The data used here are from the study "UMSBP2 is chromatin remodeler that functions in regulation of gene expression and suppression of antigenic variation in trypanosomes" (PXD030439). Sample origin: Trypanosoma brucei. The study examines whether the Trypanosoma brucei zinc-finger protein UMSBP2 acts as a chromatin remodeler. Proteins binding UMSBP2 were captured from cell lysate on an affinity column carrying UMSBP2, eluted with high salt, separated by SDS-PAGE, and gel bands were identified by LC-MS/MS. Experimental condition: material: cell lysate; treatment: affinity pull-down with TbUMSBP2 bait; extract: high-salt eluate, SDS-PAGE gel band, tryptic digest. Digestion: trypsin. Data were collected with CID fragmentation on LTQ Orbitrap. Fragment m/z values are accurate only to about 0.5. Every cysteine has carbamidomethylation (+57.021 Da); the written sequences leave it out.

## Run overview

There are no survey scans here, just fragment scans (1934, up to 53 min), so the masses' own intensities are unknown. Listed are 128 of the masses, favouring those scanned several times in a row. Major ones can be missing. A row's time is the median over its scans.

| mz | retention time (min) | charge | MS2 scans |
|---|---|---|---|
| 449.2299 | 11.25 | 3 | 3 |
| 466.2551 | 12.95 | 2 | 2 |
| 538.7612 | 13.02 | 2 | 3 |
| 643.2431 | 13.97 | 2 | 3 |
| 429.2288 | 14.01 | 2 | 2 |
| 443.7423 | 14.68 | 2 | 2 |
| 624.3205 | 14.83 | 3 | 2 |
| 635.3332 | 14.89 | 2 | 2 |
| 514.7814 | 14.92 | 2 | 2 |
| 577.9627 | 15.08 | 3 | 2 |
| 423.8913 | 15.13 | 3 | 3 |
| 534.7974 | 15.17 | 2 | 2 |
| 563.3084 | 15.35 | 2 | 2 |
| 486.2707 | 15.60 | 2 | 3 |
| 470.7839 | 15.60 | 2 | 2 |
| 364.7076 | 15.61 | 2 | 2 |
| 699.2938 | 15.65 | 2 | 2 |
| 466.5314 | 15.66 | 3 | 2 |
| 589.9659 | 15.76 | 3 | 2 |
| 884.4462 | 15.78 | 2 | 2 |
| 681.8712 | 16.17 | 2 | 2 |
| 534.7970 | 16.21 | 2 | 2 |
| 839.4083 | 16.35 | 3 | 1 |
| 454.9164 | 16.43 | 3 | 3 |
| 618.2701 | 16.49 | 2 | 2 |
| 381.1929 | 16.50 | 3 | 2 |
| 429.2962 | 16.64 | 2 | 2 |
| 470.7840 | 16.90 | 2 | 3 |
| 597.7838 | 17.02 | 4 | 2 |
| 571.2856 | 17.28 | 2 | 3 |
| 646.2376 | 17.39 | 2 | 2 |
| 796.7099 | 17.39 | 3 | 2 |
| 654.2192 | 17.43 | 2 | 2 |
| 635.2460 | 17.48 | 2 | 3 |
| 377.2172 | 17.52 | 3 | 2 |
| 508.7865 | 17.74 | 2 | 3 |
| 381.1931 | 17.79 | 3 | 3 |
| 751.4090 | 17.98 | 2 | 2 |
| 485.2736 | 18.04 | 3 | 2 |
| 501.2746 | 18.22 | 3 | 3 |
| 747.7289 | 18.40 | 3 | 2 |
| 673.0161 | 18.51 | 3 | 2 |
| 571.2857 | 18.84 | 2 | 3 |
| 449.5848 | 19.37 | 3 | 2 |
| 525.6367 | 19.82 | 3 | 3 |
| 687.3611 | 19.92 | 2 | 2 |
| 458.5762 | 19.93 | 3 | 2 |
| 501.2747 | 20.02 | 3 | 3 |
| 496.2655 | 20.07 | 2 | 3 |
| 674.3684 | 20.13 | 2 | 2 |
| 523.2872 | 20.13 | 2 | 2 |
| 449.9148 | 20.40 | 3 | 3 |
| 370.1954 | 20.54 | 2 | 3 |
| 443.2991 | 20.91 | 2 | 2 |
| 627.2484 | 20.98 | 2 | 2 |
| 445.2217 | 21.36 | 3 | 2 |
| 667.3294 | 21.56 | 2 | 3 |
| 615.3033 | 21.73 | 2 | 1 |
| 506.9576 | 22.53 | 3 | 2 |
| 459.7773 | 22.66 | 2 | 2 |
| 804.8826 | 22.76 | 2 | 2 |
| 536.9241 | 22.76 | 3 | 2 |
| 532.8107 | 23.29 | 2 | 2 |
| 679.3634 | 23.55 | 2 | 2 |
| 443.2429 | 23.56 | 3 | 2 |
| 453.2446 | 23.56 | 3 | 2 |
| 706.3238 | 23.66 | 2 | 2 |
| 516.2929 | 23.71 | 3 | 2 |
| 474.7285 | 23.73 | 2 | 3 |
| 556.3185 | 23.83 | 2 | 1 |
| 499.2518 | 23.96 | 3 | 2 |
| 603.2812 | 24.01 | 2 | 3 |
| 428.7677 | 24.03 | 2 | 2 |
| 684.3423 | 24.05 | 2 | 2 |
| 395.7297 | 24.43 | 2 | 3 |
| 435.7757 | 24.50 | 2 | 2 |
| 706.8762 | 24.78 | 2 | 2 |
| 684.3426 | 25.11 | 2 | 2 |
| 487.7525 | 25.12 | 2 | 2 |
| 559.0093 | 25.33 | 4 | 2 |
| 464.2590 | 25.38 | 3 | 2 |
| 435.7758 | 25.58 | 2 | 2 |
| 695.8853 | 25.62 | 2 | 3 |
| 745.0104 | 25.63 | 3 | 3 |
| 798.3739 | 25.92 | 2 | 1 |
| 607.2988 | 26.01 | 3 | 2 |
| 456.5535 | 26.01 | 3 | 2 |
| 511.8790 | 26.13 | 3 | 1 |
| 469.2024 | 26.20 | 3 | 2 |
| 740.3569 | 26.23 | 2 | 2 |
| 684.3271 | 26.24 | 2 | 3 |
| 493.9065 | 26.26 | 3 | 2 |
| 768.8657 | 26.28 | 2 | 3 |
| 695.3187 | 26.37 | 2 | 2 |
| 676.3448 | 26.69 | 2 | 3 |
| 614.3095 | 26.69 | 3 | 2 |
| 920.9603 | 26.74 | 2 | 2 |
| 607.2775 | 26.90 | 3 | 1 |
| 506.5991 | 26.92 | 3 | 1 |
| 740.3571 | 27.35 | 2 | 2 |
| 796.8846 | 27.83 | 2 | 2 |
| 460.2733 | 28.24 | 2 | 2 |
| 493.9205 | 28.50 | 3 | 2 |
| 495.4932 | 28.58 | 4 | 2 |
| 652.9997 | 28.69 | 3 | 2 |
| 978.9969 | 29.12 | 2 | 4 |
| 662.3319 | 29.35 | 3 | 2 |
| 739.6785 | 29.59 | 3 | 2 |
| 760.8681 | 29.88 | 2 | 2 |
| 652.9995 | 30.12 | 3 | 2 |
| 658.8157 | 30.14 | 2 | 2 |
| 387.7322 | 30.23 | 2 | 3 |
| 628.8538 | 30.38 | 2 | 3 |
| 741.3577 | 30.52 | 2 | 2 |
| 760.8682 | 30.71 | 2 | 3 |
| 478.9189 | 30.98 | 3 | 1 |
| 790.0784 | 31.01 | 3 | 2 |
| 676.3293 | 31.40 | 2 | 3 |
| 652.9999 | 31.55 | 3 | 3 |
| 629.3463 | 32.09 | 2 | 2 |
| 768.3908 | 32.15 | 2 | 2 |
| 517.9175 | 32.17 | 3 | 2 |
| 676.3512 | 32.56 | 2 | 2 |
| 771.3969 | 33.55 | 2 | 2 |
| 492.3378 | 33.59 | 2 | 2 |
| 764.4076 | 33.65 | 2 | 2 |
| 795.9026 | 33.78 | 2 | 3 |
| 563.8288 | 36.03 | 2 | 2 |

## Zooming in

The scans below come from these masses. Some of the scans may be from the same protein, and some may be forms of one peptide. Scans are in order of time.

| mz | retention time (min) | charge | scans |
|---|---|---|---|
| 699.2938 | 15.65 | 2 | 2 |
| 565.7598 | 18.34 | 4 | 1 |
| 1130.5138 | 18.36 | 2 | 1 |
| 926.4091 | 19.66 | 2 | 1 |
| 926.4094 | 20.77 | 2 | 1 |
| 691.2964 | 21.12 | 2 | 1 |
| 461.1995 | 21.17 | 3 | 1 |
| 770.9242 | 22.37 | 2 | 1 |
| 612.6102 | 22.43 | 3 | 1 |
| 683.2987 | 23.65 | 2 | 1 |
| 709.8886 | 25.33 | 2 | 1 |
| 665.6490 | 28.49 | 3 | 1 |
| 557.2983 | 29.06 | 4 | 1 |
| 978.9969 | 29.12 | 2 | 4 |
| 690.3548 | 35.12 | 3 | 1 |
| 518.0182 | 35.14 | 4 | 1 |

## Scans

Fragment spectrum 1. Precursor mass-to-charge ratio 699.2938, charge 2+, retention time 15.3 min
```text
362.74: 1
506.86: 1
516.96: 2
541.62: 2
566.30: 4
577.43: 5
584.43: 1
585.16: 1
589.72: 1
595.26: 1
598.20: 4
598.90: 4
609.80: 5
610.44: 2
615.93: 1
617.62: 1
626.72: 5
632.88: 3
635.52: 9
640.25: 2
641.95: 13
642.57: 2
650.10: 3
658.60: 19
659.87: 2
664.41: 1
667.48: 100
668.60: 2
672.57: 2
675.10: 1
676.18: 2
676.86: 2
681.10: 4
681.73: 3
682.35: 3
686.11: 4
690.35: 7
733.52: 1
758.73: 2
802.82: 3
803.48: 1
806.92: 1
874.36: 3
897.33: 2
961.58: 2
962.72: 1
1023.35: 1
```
Peak identities:
874.36 y7
598.20 y10²⁺ +SM[Oxidation]S
641.95 y11²⁺ +S
632.88 y11-H2O²⁺
690.35 precursor-H2O²⁺
Sequence: DSSM[Oxidation]SAYMM[Oxidation]SKK
Certainty: 55%
Other candidates: DSSM[Oxidation]SAYM[Oxidation]MSKK, 40%
The fragments leave the site open.
Protein: a variant or close relative of Heat shock protein 83 (HSP83, P12861)

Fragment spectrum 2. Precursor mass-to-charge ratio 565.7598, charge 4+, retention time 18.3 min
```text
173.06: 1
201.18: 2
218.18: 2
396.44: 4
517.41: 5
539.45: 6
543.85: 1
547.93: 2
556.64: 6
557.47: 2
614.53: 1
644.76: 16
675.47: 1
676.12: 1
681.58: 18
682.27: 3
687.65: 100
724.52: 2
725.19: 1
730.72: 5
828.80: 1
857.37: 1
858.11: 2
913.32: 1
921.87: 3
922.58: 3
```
Peak identities:
517.41 y10²⁺
539.45 y15³⁺
644.76 y18³⁺ +GEE
687.65 y19³⁺ +E
730.72 y20³⁺ +E
681.58 y19-H2O³⁺ or b19³⁺
Sequence: AEEGEEPKVEEVKDGDDADAK
Certainty: 90%
Other candidates: none
Protein: a variant or close relative of Heat shock protein 83 (HSP83, P12861)

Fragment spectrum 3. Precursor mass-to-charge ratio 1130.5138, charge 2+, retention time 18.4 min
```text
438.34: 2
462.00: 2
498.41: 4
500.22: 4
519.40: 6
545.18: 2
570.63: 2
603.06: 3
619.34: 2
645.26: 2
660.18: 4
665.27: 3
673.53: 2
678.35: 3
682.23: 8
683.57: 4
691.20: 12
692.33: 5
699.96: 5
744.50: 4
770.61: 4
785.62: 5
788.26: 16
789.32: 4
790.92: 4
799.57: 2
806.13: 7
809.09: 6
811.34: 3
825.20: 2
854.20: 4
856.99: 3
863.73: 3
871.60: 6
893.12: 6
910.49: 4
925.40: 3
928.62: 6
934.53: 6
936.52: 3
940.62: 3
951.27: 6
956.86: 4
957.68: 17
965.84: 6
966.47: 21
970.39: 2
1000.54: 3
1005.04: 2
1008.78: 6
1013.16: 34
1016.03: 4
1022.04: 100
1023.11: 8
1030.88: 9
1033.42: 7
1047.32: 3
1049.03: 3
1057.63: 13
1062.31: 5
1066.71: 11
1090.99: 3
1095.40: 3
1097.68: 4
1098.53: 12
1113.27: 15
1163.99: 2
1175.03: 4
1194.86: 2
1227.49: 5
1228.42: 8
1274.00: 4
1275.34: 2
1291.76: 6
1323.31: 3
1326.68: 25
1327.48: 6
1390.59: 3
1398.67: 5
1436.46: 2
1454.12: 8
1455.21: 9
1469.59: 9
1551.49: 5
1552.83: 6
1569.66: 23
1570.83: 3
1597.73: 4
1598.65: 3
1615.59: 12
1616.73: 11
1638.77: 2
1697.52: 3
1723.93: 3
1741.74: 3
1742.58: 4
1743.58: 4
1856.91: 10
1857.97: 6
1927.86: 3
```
Peak identities:
691.20 y7
806.13 y8 +D
934.53 y9 +K
1033.42 y10 +V
1390.59 y13 +VEE
1615.59 y15 +PK
1030.88 y19²⁺
645.26 b6
1098.53 b10
1227.49 b11 +E
1326.68 b12 +V
1569.66 b14 +KD
1741.74 b16 +GD
1927.86 b18 +DA
1022.04 b19²⁺ +D
1057.63 b20²⁺ +A
788.26 y8-H2O
1597.73 y15-H2O
951.27 b9-H2O
1013.16 b19-H2O²⁺
1856.91 b17 or y17-NH3
692.33 y7+i
1327.48 b12+i
1570.83 b14+i
1616.73 y15+i
Sequence: AEEGEEPKVEEVKDGDDADAK
Certainty: 99%
Other candidates: none
Protein: a variant or close relative of Heat shock protein 83 (HSP83, P12861)

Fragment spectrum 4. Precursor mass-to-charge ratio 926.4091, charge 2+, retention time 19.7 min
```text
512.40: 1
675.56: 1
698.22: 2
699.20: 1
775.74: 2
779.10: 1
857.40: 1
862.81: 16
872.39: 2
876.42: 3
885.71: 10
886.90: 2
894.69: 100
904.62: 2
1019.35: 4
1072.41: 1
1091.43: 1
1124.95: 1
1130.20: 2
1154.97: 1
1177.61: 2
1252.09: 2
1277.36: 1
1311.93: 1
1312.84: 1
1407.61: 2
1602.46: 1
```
Peak identities:
698.22 b6
1019.35 b9 +SSM[Oxidation]
Sequence: NQALRDSSM[Oxidation]SAYMM[Oxidation]SK
Certainty: 45%
Other candidates: NQALRDSSM[Oxidation]SAYM[Oxidation]MSK, 40%
The fragments leave the site open.
Protein: a variant or close relative of Heat shock protein 83 (HSP83, P12861)

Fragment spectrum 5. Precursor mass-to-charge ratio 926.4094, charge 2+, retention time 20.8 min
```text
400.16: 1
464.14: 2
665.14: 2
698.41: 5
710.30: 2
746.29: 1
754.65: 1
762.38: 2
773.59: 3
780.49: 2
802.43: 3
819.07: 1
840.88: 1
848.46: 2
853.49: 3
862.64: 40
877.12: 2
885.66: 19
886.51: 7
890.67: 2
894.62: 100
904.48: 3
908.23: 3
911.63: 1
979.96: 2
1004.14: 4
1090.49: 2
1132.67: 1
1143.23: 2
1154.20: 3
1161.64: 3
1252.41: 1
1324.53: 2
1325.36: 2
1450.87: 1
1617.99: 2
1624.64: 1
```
Peak identities:
762.38 y6
1154.20 y10
698.41 b6
1090.49 b10
1161.64 b11 +A
853.49 b15²⁺
Sequence: NQALRDSSMSAYM[Oxidation]M[Oxidation]SK
Certainty: 90%
Other candidates: none
Protein: a variant or close relative of Heat shock protein 83 (HSP83, P12861)

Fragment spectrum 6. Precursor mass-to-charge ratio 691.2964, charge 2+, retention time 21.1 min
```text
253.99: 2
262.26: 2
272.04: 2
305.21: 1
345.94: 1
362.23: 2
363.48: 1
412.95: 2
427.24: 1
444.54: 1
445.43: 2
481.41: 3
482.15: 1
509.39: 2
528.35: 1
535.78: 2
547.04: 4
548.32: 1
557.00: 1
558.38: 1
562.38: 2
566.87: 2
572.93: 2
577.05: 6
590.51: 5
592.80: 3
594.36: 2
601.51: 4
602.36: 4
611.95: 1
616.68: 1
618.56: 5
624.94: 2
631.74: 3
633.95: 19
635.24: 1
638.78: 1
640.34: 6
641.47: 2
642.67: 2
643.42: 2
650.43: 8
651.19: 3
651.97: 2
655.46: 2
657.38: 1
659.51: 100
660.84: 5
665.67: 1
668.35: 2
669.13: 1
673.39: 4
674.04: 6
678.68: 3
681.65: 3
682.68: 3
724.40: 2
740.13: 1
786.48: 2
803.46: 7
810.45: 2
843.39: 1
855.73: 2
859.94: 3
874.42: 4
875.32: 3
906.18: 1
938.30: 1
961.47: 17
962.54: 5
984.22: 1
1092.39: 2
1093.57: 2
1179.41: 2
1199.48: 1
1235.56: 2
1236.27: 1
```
Peak identities:
509.39 y4
640.34 y5 +M
803.46 y6 +Y
874.42 y7 +A
961.47 y8 +S
481.41 y8²⁺
590.51 y10²⁺ +SM
633.95 y11²⁺ +S
786.48 y6-NH3
272.04 b3-H2O
641.47 y5+i
875.32 y7+i
962.54 y8+i
Sequence: DSSMSAYMM[Oxidation]SKK
Certainty: 85%
Other candidates: DSSMSAYM[Oxidation]MSKK, 15%
The fragments leave the site open.
Protein: a variant or close relative of Heat shock protein 83 (HSP83, P12861)

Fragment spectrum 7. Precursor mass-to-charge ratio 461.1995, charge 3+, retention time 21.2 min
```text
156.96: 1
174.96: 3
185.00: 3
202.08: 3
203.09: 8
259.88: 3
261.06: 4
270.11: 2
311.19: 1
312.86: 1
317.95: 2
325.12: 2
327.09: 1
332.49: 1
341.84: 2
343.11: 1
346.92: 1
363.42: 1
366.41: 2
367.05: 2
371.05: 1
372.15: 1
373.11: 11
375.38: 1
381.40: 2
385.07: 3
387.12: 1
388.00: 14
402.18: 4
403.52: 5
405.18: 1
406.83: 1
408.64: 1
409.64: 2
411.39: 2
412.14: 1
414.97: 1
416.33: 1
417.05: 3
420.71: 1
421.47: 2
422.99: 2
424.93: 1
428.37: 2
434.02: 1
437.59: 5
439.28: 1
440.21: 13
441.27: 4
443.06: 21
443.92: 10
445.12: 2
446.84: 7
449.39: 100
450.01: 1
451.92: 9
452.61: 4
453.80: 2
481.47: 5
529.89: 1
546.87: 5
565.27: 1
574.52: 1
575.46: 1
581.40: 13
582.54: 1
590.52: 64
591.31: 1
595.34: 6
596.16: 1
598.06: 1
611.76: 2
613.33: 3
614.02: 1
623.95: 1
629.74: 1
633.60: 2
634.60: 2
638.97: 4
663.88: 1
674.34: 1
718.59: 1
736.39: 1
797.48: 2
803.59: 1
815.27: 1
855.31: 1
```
Peak identities:
402.18 y6²⁺
481.47 y8²⁺ +SA
546.87 y9²⁺ +M
590.52 y10²⁺ +S
203.09 b2 +DS
581.40 y10-H2O²⁺
388.00 y10-H2O³⁺
185.00 b2-H2O
Sequence: DSSMSAYM[Oxidation]MSKK
Certainty: 60%
Other candidates: DSSMSAYMM[Oxidation]SKK, 35%
The fragments leave the site open.
Protein: a variant or close relative of Heat shock protein 83 (HSP83, P12861)

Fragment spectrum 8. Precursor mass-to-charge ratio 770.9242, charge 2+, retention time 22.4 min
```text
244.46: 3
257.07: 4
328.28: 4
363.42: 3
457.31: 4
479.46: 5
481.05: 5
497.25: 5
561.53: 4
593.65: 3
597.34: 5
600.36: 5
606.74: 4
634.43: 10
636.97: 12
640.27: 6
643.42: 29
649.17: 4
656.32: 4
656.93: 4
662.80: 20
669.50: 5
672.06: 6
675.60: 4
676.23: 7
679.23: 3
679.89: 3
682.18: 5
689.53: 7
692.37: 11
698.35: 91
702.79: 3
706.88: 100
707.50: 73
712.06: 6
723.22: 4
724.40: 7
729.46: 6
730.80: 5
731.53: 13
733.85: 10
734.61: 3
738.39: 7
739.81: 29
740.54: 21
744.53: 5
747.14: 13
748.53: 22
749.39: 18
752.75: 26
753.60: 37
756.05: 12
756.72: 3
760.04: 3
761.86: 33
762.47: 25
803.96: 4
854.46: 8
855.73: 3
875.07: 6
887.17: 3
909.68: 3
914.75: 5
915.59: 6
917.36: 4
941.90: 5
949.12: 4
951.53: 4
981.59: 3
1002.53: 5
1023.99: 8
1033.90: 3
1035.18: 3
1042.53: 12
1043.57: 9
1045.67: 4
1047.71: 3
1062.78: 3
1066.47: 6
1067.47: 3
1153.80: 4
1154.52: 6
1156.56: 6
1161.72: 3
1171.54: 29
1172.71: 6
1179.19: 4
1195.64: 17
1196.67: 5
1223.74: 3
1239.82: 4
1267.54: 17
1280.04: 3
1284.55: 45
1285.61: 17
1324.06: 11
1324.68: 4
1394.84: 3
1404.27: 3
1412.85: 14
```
Peak identities:
497.25 y4
854.46 y7 +PFI
1042.53 y9 +TS
1171.54 y10 +E
1284.55 y11 +L
1412.85 y12 +K
706.88 y12²⁺
600.36 b5
1195.64 b10
328.28 y3-H2O
1154.52 y10-NH3
1267.54 y11-NH3
698.35 b12²⁺ or y12-H2O²⁺
761.86 precursor-H2O²⁺
1043.57 y9+i
1172.71 y10+i
1196.67 b10+i
1285.61 y11+i
Sequence: KKLETSPFIEQAK with a sodium ion in place of a proton (+21.982 Da) (unlocalised)
Certainty: 90%
Other candidates: none
Protein: a variant or close relative of Heat shock protein 83 (HSP83, P12861)

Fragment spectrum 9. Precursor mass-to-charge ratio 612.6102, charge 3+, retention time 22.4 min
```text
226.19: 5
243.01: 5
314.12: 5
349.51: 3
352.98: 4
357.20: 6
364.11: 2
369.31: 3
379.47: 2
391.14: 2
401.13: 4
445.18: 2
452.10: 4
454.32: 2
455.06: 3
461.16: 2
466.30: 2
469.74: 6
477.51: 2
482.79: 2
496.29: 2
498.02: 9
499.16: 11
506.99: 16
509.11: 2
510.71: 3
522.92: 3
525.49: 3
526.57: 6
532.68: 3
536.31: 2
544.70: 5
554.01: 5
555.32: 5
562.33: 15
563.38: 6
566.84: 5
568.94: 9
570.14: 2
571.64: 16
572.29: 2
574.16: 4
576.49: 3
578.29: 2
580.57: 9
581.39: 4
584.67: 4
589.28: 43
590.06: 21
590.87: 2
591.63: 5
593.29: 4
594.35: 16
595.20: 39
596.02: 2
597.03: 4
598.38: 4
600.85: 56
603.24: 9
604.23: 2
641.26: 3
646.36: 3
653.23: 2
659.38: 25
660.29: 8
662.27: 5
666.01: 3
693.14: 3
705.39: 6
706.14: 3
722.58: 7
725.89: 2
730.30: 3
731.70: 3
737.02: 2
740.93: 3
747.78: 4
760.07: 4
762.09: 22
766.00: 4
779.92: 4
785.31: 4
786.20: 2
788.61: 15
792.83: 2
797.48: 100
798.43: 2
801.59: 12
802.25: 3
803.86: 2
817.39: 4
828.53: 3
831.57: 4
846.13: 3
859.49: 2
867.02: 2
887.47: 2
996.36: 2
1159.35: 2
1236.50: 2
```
Peak identities:
496.29 y4
659.38 y5 +Y
730.30 y6 +A
817.39 y7 +S
482.79 y8²⁺ +M[Oxidation]
705.39 y12²⁺
762.09 y13²⁺ +L
797.48 y14²⁺ +A
243.01 b2 +NQ
314.12 b3 +A
785.31 b7
589.28 b11²⁺
801.59 b14²⁺ +YMM
641.26 y5-H2O
788.61 y14-H2O²⁺
660.29 y5+i
786.20 b7+i
Sequence: NQALRDSSM[Oxidation]SAYMMSK
Certainty: 99%
Other candidates: none
Protein: a variant or close relative of Heat shock protein 83 (HSP83, P12861)

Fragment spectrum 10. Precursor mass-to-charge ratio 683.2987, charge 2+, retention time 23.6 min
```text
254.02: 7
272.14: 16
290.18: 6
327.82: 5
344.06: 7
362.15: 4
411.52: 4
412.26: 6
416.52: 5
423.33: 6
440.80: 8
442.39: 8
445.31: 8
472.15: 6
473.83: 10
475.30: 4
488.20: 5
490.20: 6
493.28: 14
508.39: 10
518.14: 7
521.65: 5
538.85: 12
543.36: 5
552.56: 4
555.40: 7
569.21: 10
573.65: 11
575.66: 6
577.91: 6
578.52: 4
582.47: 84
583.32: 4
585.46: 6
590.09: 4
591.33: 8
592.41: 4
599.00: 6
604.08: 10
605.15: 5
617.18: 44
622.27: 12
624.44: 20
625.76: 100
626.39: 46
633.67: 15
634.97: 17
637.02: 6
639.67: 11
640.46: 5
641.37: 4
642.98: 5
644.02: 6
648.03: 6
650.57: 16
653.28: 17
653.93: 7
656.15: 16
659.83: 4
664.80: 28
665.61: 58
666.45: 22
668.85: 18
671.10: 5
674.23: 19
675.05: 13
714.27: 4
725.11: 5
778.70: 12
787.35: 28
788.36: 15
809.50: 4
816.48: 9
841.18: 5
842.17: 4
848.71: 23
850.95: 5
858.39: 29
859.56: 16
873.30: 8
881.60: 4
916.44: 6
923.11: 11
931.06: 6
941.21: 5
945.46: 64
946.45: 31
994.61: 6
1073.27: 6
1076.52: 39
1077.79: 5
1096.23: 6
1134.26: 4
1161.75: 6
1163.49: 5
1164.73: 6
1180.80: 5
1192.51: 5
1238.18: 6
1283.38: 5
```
Against scan 6, the neutral mass is about 16.00 Da lighter. Moved by the same mass: scan 6's y4 to 493.28, y5 to 624.44, y6 to 787.35, y7 to 858.39, y8 to 945.46.
Peak identities:
362.15 y3 +SKK
493.28 y4 +M
624.44 y5 +M
787.35 y6 +Y
858.39 y7 +A
945.46 y8 +S
1076.52 y9 +M
538.85 y9²⁺
1163.49 y10 +S
582.47 y10²⁺
625.76 y11²⁺ +S
290.18 b3 +DSS
873.30 b8
475.30 y4-H2O
272.14 b3-H2O
490.20 b5-H2O
714.27 a7
674.23 precursor-H2O²⁺
788.36 y6+i
859.56 y7+i
946.45 y8+i
Sequence: DSSMSAYMMSKK
Certainty: 99%
Other candidates: none
Protein: a variant or close relative of Heat shock protein 83 (HSP83, P12861)

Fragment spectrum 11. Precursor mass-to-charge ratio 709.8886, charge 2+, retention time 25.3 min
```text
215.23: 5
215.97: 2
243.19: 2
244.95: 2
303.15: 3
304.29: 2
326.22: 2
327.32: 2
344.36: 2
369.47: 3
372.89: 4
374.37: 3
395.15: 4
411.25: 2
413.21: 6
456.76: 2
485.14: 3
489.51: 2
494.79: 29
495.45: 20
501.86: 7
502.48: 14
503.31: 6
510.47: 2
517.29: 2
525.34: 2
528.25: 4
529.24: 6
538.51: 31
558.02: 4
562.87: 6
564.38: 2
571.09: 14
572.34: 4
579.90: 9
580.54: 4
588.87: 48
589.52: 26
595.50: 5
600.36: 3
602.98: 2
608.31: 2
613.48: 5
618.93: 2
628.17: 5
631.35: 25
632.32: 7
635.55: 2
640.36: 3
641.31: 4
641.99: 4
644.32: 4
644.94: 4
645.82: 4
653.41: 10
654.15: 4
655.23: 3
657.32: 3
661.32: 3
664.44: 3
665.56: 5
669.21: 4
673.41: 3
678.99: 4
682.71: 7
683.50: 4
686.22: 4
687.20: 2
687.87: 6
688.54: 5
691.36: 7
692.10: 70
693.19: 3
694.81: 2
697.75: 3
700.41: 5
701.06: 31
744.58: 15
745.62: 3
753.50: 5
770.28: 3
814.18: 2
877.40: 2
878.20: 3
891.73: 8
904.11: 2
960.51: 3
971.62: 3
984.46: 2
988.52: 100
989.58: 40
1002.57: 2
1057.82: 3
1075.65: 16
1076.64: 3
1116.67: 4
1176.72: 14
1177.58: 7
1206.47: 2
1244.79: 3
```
Peak identities:
303.15 y2 +KR
374.37 y3 +A
502.48 y4 +Q
631.35 y5 +E
744.58 y6 +I
891.73 y7 +F
988.52 y8 +P
494.79 y8²⁺
1075.65 y9 +S
538.51 y9²⁺
1176.72 y10 +T
588.87 y10²⁺
653.41 y11²⁺ +E
243.19 b2 +LE
344.36 b3 +T
528.25 b5 +SP
1116.67 b10
1244.79 b11 +K
613.48 y5-H2O
971.62 y8-NH3
579.90 y10-H2O²⁺
326.22 b3-H2O
413.21 b4-H2O
657.32 b6-H2O
215.23 a2
701.06 precursor-H2O²⁺
503.31 y4+i
632.32 y5+i
745.62 y6+i
989.58 y8+i
1076.64 y9+i
1177.58 y10+i
Sequence: LETSPFIEQAKR
Certainty: 99%
Other candidates: none
Protein: a variant or close relative of Heat shock protein 83 (HSP83, P12861)

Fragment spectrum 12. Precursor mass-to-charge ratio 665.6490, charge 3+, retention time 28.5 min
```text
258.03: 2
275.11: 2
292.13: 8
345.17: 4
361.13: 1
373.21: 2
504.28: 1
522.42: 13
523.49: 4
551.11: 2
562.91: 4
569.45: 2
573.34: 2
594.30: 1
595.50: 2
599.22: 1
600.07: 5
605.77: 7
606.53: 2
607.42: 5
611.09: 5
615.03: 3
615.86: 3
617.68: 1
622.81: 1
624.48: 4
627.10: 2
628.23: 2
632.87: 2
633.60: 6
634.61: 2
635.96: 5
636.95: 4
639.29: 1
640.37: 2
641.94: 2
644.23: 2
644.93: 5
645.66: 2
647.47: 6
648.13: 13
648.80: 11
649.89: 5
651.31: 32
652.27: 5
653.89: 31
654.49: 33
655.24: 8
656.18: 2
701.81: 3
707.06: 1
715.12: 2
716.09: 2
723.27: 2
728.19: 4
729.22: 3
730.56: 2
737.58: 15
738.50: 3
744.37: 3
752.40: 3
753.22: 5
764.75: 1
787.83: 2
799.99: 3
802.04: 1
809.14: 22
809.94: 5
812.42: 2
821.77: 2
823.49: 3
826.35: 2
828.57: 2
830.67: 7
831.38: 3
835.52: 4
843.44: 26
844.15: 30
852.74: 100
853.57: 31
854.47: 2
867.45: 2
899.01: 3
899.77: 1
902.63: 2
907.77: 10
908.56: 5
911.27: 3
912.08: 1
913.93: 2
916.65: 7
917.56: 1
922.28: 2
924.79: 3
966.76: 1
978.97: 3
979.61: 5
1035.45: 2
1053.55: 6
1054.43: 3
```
Peak identities:
522.42 y4
701.81 y12²⁺
752.40 y13²⁺ +T
809.14 y14²⁺ +L
852.74 y15²⁺ +S
292.13 b2 +YQ
835.52 b7
653.89 b12²⁺
737.58 b13²⁺ +E[Cation:Ca]
275.11 b2-NH3
843.44 y7-H2O or y15-H2O²⁺
907.77 y16-H2O²⁺ or y16-NH3²⁺
523.49 y4+i
Sequence: YQSLTNQSVLGDEPHLR and a calcium ion in place of two protons (+37.947 Da), position not fixed by the fragments
Certainty: 90%
Other candidates: none
Protein: Heat shock protein 83 (HSP83, P12861)

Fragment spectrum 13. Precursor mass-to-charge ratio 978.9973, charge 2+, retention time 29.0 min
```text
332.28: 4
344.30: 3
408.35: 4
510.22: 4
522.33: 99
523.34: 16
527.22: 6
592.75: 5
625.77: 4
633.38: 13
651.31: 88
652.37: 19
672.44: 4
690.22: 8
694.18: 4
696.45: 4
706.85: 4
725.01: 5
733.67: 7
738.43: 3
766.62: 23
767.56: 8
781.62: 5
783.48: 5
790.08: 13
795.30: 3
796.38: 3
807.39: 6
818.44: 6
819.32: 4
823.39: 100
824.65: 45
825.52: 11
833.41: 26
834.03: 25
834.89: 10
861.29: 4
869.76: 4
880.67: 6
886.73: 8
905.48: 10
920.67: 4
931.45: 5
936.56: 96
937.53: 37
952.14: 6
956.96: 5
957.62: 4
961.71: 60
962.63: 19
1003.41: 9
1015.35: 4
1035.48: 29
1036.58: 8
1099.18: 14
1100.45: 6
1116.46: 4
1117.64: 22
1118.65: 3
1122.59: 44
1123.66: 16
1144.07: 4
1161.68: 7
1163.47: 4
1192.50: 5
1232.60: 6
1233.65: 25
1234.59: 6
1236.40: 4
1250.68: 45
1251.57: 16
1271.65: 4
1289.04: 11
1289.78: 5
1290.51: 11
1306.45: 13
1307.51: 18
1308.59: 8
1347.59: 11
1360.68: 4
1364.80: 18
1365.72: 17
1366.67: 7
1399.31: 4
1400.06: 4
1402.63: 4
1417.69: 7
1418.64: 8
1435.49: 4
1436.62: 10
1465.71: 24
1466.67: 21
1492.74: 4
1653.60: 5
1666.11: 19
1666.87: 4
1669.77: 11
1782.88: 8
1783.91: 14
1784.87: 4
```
Compared with scan 12, the neutral mass is about 37.95 Da lighter. The peaks in common include scan 12's y4. Shifted by that mass, divided by the ion's charge: that scan's y14²⁺ to 790.08, y15²⁺ to 833.41.
Peak identities:
522.33 y4
651.31 y5 +E
766.62 y6 +D
823.39 y7 +G
936.56 y8 +L
1035.48 y9 +V
1122.59 y10 +S
1250.68 y11 +Q
1364.80 y12 +N
1465.71 y13 +T
790.08 y14²⁺ +L
1666.11 y15 +S
833.41 y15²⁺
1306.45 b12
1435.49 b13 +E
1669.77 b15 +PH
1782.88 b16 +L
408.35 y3-NH3
633.38 y5-H2O
1232.60 y11-H2O
1233.65 y11-NH3
1347.59 y12-NH3
824.65 y15-H2O²⁺
690.22 b6-NH3
818.44 b7-NH3
905.48 b8-NH3
1003.41 b9-H2O
1116.46 b10-H2O
1117.64 b10-NH3
1417.69 b13-H2O
1418.64 b13-NH3
807.39 a7
523.34 y4+i
652.37 y5+i
767.56 y6+i
937.53 y8+i
1036.58 y9+i
1118.65 b10-NH3+i
1123.66 y10+i
1234.59 y11-NH3+i
1251.57 y11+i
1365.72 y12+i
1466.67 y13+i
Sequence: YQSLTNQSVLGDEPHLR
Certainty: 99%
Other candidates: none
Protein: Heat shock protein 83 (HSP83, P12861)

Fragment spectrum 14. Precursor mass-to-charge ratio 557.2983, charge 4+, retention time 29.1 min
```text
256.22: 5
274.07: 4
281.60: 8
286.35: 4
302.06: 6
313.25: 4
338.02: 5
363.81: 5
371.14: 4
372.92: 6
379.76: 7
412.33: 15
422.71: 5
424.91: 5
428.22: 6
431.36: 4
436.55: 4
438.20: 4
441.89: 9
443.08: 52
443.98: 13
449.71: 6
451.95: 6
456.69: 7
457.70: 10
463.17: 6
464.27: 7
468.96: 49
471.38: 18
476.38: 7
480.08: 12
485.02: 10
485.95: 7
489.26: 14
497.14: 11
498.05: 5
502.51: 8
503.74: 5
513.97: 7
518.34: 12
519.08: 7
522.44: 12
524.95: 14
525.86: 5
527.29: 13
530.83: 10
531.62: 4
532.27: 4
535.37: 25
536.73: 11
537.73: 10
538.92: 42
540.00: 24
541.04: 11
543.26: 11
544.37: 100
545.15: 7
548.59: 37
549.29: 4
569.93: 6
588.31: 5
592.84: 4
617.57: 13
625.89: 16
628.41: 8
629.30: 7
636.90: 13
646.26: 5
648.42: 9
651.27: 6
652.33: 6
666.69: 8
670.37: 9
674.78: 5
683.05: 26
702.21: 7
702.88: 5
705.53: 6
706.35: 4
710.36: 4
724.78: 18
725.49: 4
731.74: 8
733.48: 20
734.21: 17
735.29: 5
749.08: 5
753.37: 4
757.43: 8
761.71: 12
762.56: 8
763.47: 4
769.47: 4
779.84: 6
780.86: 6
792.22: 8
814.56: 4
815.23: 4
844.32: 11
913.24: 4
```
Peak identities:
522.44 y4
651.27 y5 +E
468.96 y8²⁺ +LGD
518.34 y9²⁺ +V
625.89 y11²⁺ +QS
683.05 y12²⁺ +N
527.29 y14³⁺ +LT
648.42 b5
543.26 b4-H2O
636.90 b11-H2O²⁺
733.48 y13²⁺ or a6
Sequence: IRYQSLTNQSVLGDEPHLR
Certainty: 99%
Other candidates: none
Protein: Heat shock protein 83 (HSP83, P12861)

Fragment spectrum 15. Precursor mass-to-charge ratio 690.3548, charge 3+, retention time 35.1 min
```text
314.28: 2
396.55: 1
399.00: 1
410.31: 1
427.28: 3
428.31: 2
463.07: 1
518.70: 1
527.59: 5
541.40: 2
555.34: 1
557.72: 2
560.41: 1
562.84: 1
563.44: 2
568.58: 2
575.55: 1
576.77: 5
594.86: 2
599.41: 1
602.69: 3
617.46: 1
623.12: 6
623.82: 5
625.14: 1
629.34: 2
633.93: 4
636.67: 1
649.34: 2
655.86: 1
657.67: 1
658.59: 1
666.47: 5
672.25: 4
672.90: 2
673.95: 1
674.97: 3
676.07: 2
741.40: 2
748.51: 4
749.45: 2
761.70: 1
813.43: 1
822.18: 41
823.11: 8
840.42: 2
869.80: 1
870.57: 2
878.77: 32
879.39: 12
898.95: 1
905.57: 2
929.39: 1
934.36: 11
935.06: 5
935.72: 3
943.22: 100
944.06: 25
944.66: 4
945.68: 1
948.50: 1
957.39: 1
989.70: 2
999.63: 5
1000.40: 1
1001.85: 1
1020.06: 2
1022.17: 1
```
Peak identities:
527.59 y8²⁺
748.51 y12²⁺
822.18 y13²⁺ +F
878.77 y14²⁺ +L
943.22 y15²⁺ +E
999.63 y16²⁺ +L
427.28 b4
674.97 y11-H2O²⁺
934.36 y15-H2O²⁺ or y15-NH3²⁺
Sequence: ALELFEELAENKEDYKK
Certainty: 99%
Other candidates: none
Protein: a variant or close relative of Heat shock protein 83 (HSP83, P12861)

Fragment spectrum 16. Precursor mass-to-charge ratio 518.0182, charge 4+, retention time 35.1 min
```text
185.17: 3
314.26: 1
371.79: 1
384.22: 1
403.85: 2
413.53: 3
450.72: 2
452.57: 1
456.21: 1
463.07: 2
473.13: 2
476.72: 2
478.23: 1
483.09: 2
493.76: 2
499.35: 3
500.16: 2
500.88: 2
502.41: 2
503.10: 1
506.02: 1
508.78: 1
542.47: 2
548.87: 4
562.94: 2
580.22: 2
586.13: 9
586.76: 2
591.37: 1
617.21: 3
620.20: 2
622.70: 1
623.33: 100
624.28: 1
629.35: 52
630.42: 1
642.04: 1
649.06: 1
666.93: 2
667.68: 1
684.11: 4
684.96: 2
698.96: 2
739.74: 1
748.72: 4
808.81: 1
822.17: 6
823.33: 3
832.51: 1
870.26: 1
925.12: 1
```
Peak identities:
413.53 y10³⁺
684.11 y11²⁺ +E
748.72 y12²⁺ +E
499.35 y12³⁺
822.17 y13²⁺ +F
586.13 y14³⁺ +L
629.35 y15³⁺ +E
666.93 y16³⁺ +L
185.17 b2 +AL
623.33 y15-H2O³⁺ or y15-NH3³⁺
Sequence: ALELFEELAENKEDYKK
Certainty: 99%
Other candidates: none
Protein: a variant or close relative of Heat shock protein 83 (HSP83, P12861)

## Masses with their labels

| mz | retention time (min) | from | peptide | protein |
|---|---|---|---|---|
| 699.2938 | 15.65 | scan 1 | DSSM[Oxidation]SAYMM[Oxidation]SKK (site uncertain) | a variant or close relative of HSP83 |
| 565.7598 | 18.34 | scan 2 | AEEGEEPKVEEVKDGDDADAK | a variant or close relative of HSP83 |
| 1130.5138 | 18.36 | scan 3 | AEEGEEPKVEEVKDGDDADAK | a variant or close relative of HSP83 |
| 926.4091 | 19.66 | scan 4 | NQALRDSSM[Oxidation]SAYMM[Oxidation]SK (site uncertain) | a variant or close relative of HSP83 |
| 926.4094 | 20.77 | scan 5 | NQALRDSSMSAYM[Oxidation]M[Oxidation]SK | a variant or close relative of HSP83 |
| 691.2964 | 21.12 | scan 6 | DSSMSAYMM[Oxidation]SKK (site uncertain) | a variant or close relative of HSP83 |
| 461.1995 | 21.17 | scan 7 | DSSMSAYM[Oxidation]MSKK (site uncertain) | a variant or close relative of HSP83 |
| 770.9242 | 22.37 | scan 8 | KKLETSPFIEQAK with a sodium ion in place of a proton (+21.982 Da); the site is not settled | a variant or close relative of HSP83 |
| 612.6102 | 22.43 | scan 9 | NQALRDSSM[Oxidation]SAYMMSK | a variant or close relative of HSP83 |
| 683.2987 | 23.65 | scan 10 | DSSMSAYMMSKK | a variant or close relative of HSP83 |
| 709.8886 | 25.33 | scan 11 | LETSPFIEQAKR | a variant or close relative of HSP83 |
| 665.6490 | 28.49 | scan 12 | YQSLTNQSVLGDEPHLR with a calcium ion in place of two protons (+37.947 Da) (unlocalised) | HSP83 |
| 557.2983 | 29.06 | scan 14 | IRYQSLTNQSVLGDEPHLR | HSP83 |
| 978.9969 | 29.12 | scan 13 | YQSLTNQSVLGDEPHLR | HSP83 |
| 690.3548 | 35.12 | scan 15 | ALELFEELAENKEDYKK | a variant or close relative of HSP83 |
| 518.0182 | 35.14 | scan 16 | ALELFEELAENKEDYKK | a variant or close relative of HSP83 |

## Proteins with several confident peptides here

- Scans 1, 2, 3, 4, 5, 6, 7, 8, 9, 10, 11, 12, 13, 14, 15 and 16: 8 peptides of Heat shock protein 83 (HSP83, P12861) or of its close relatives.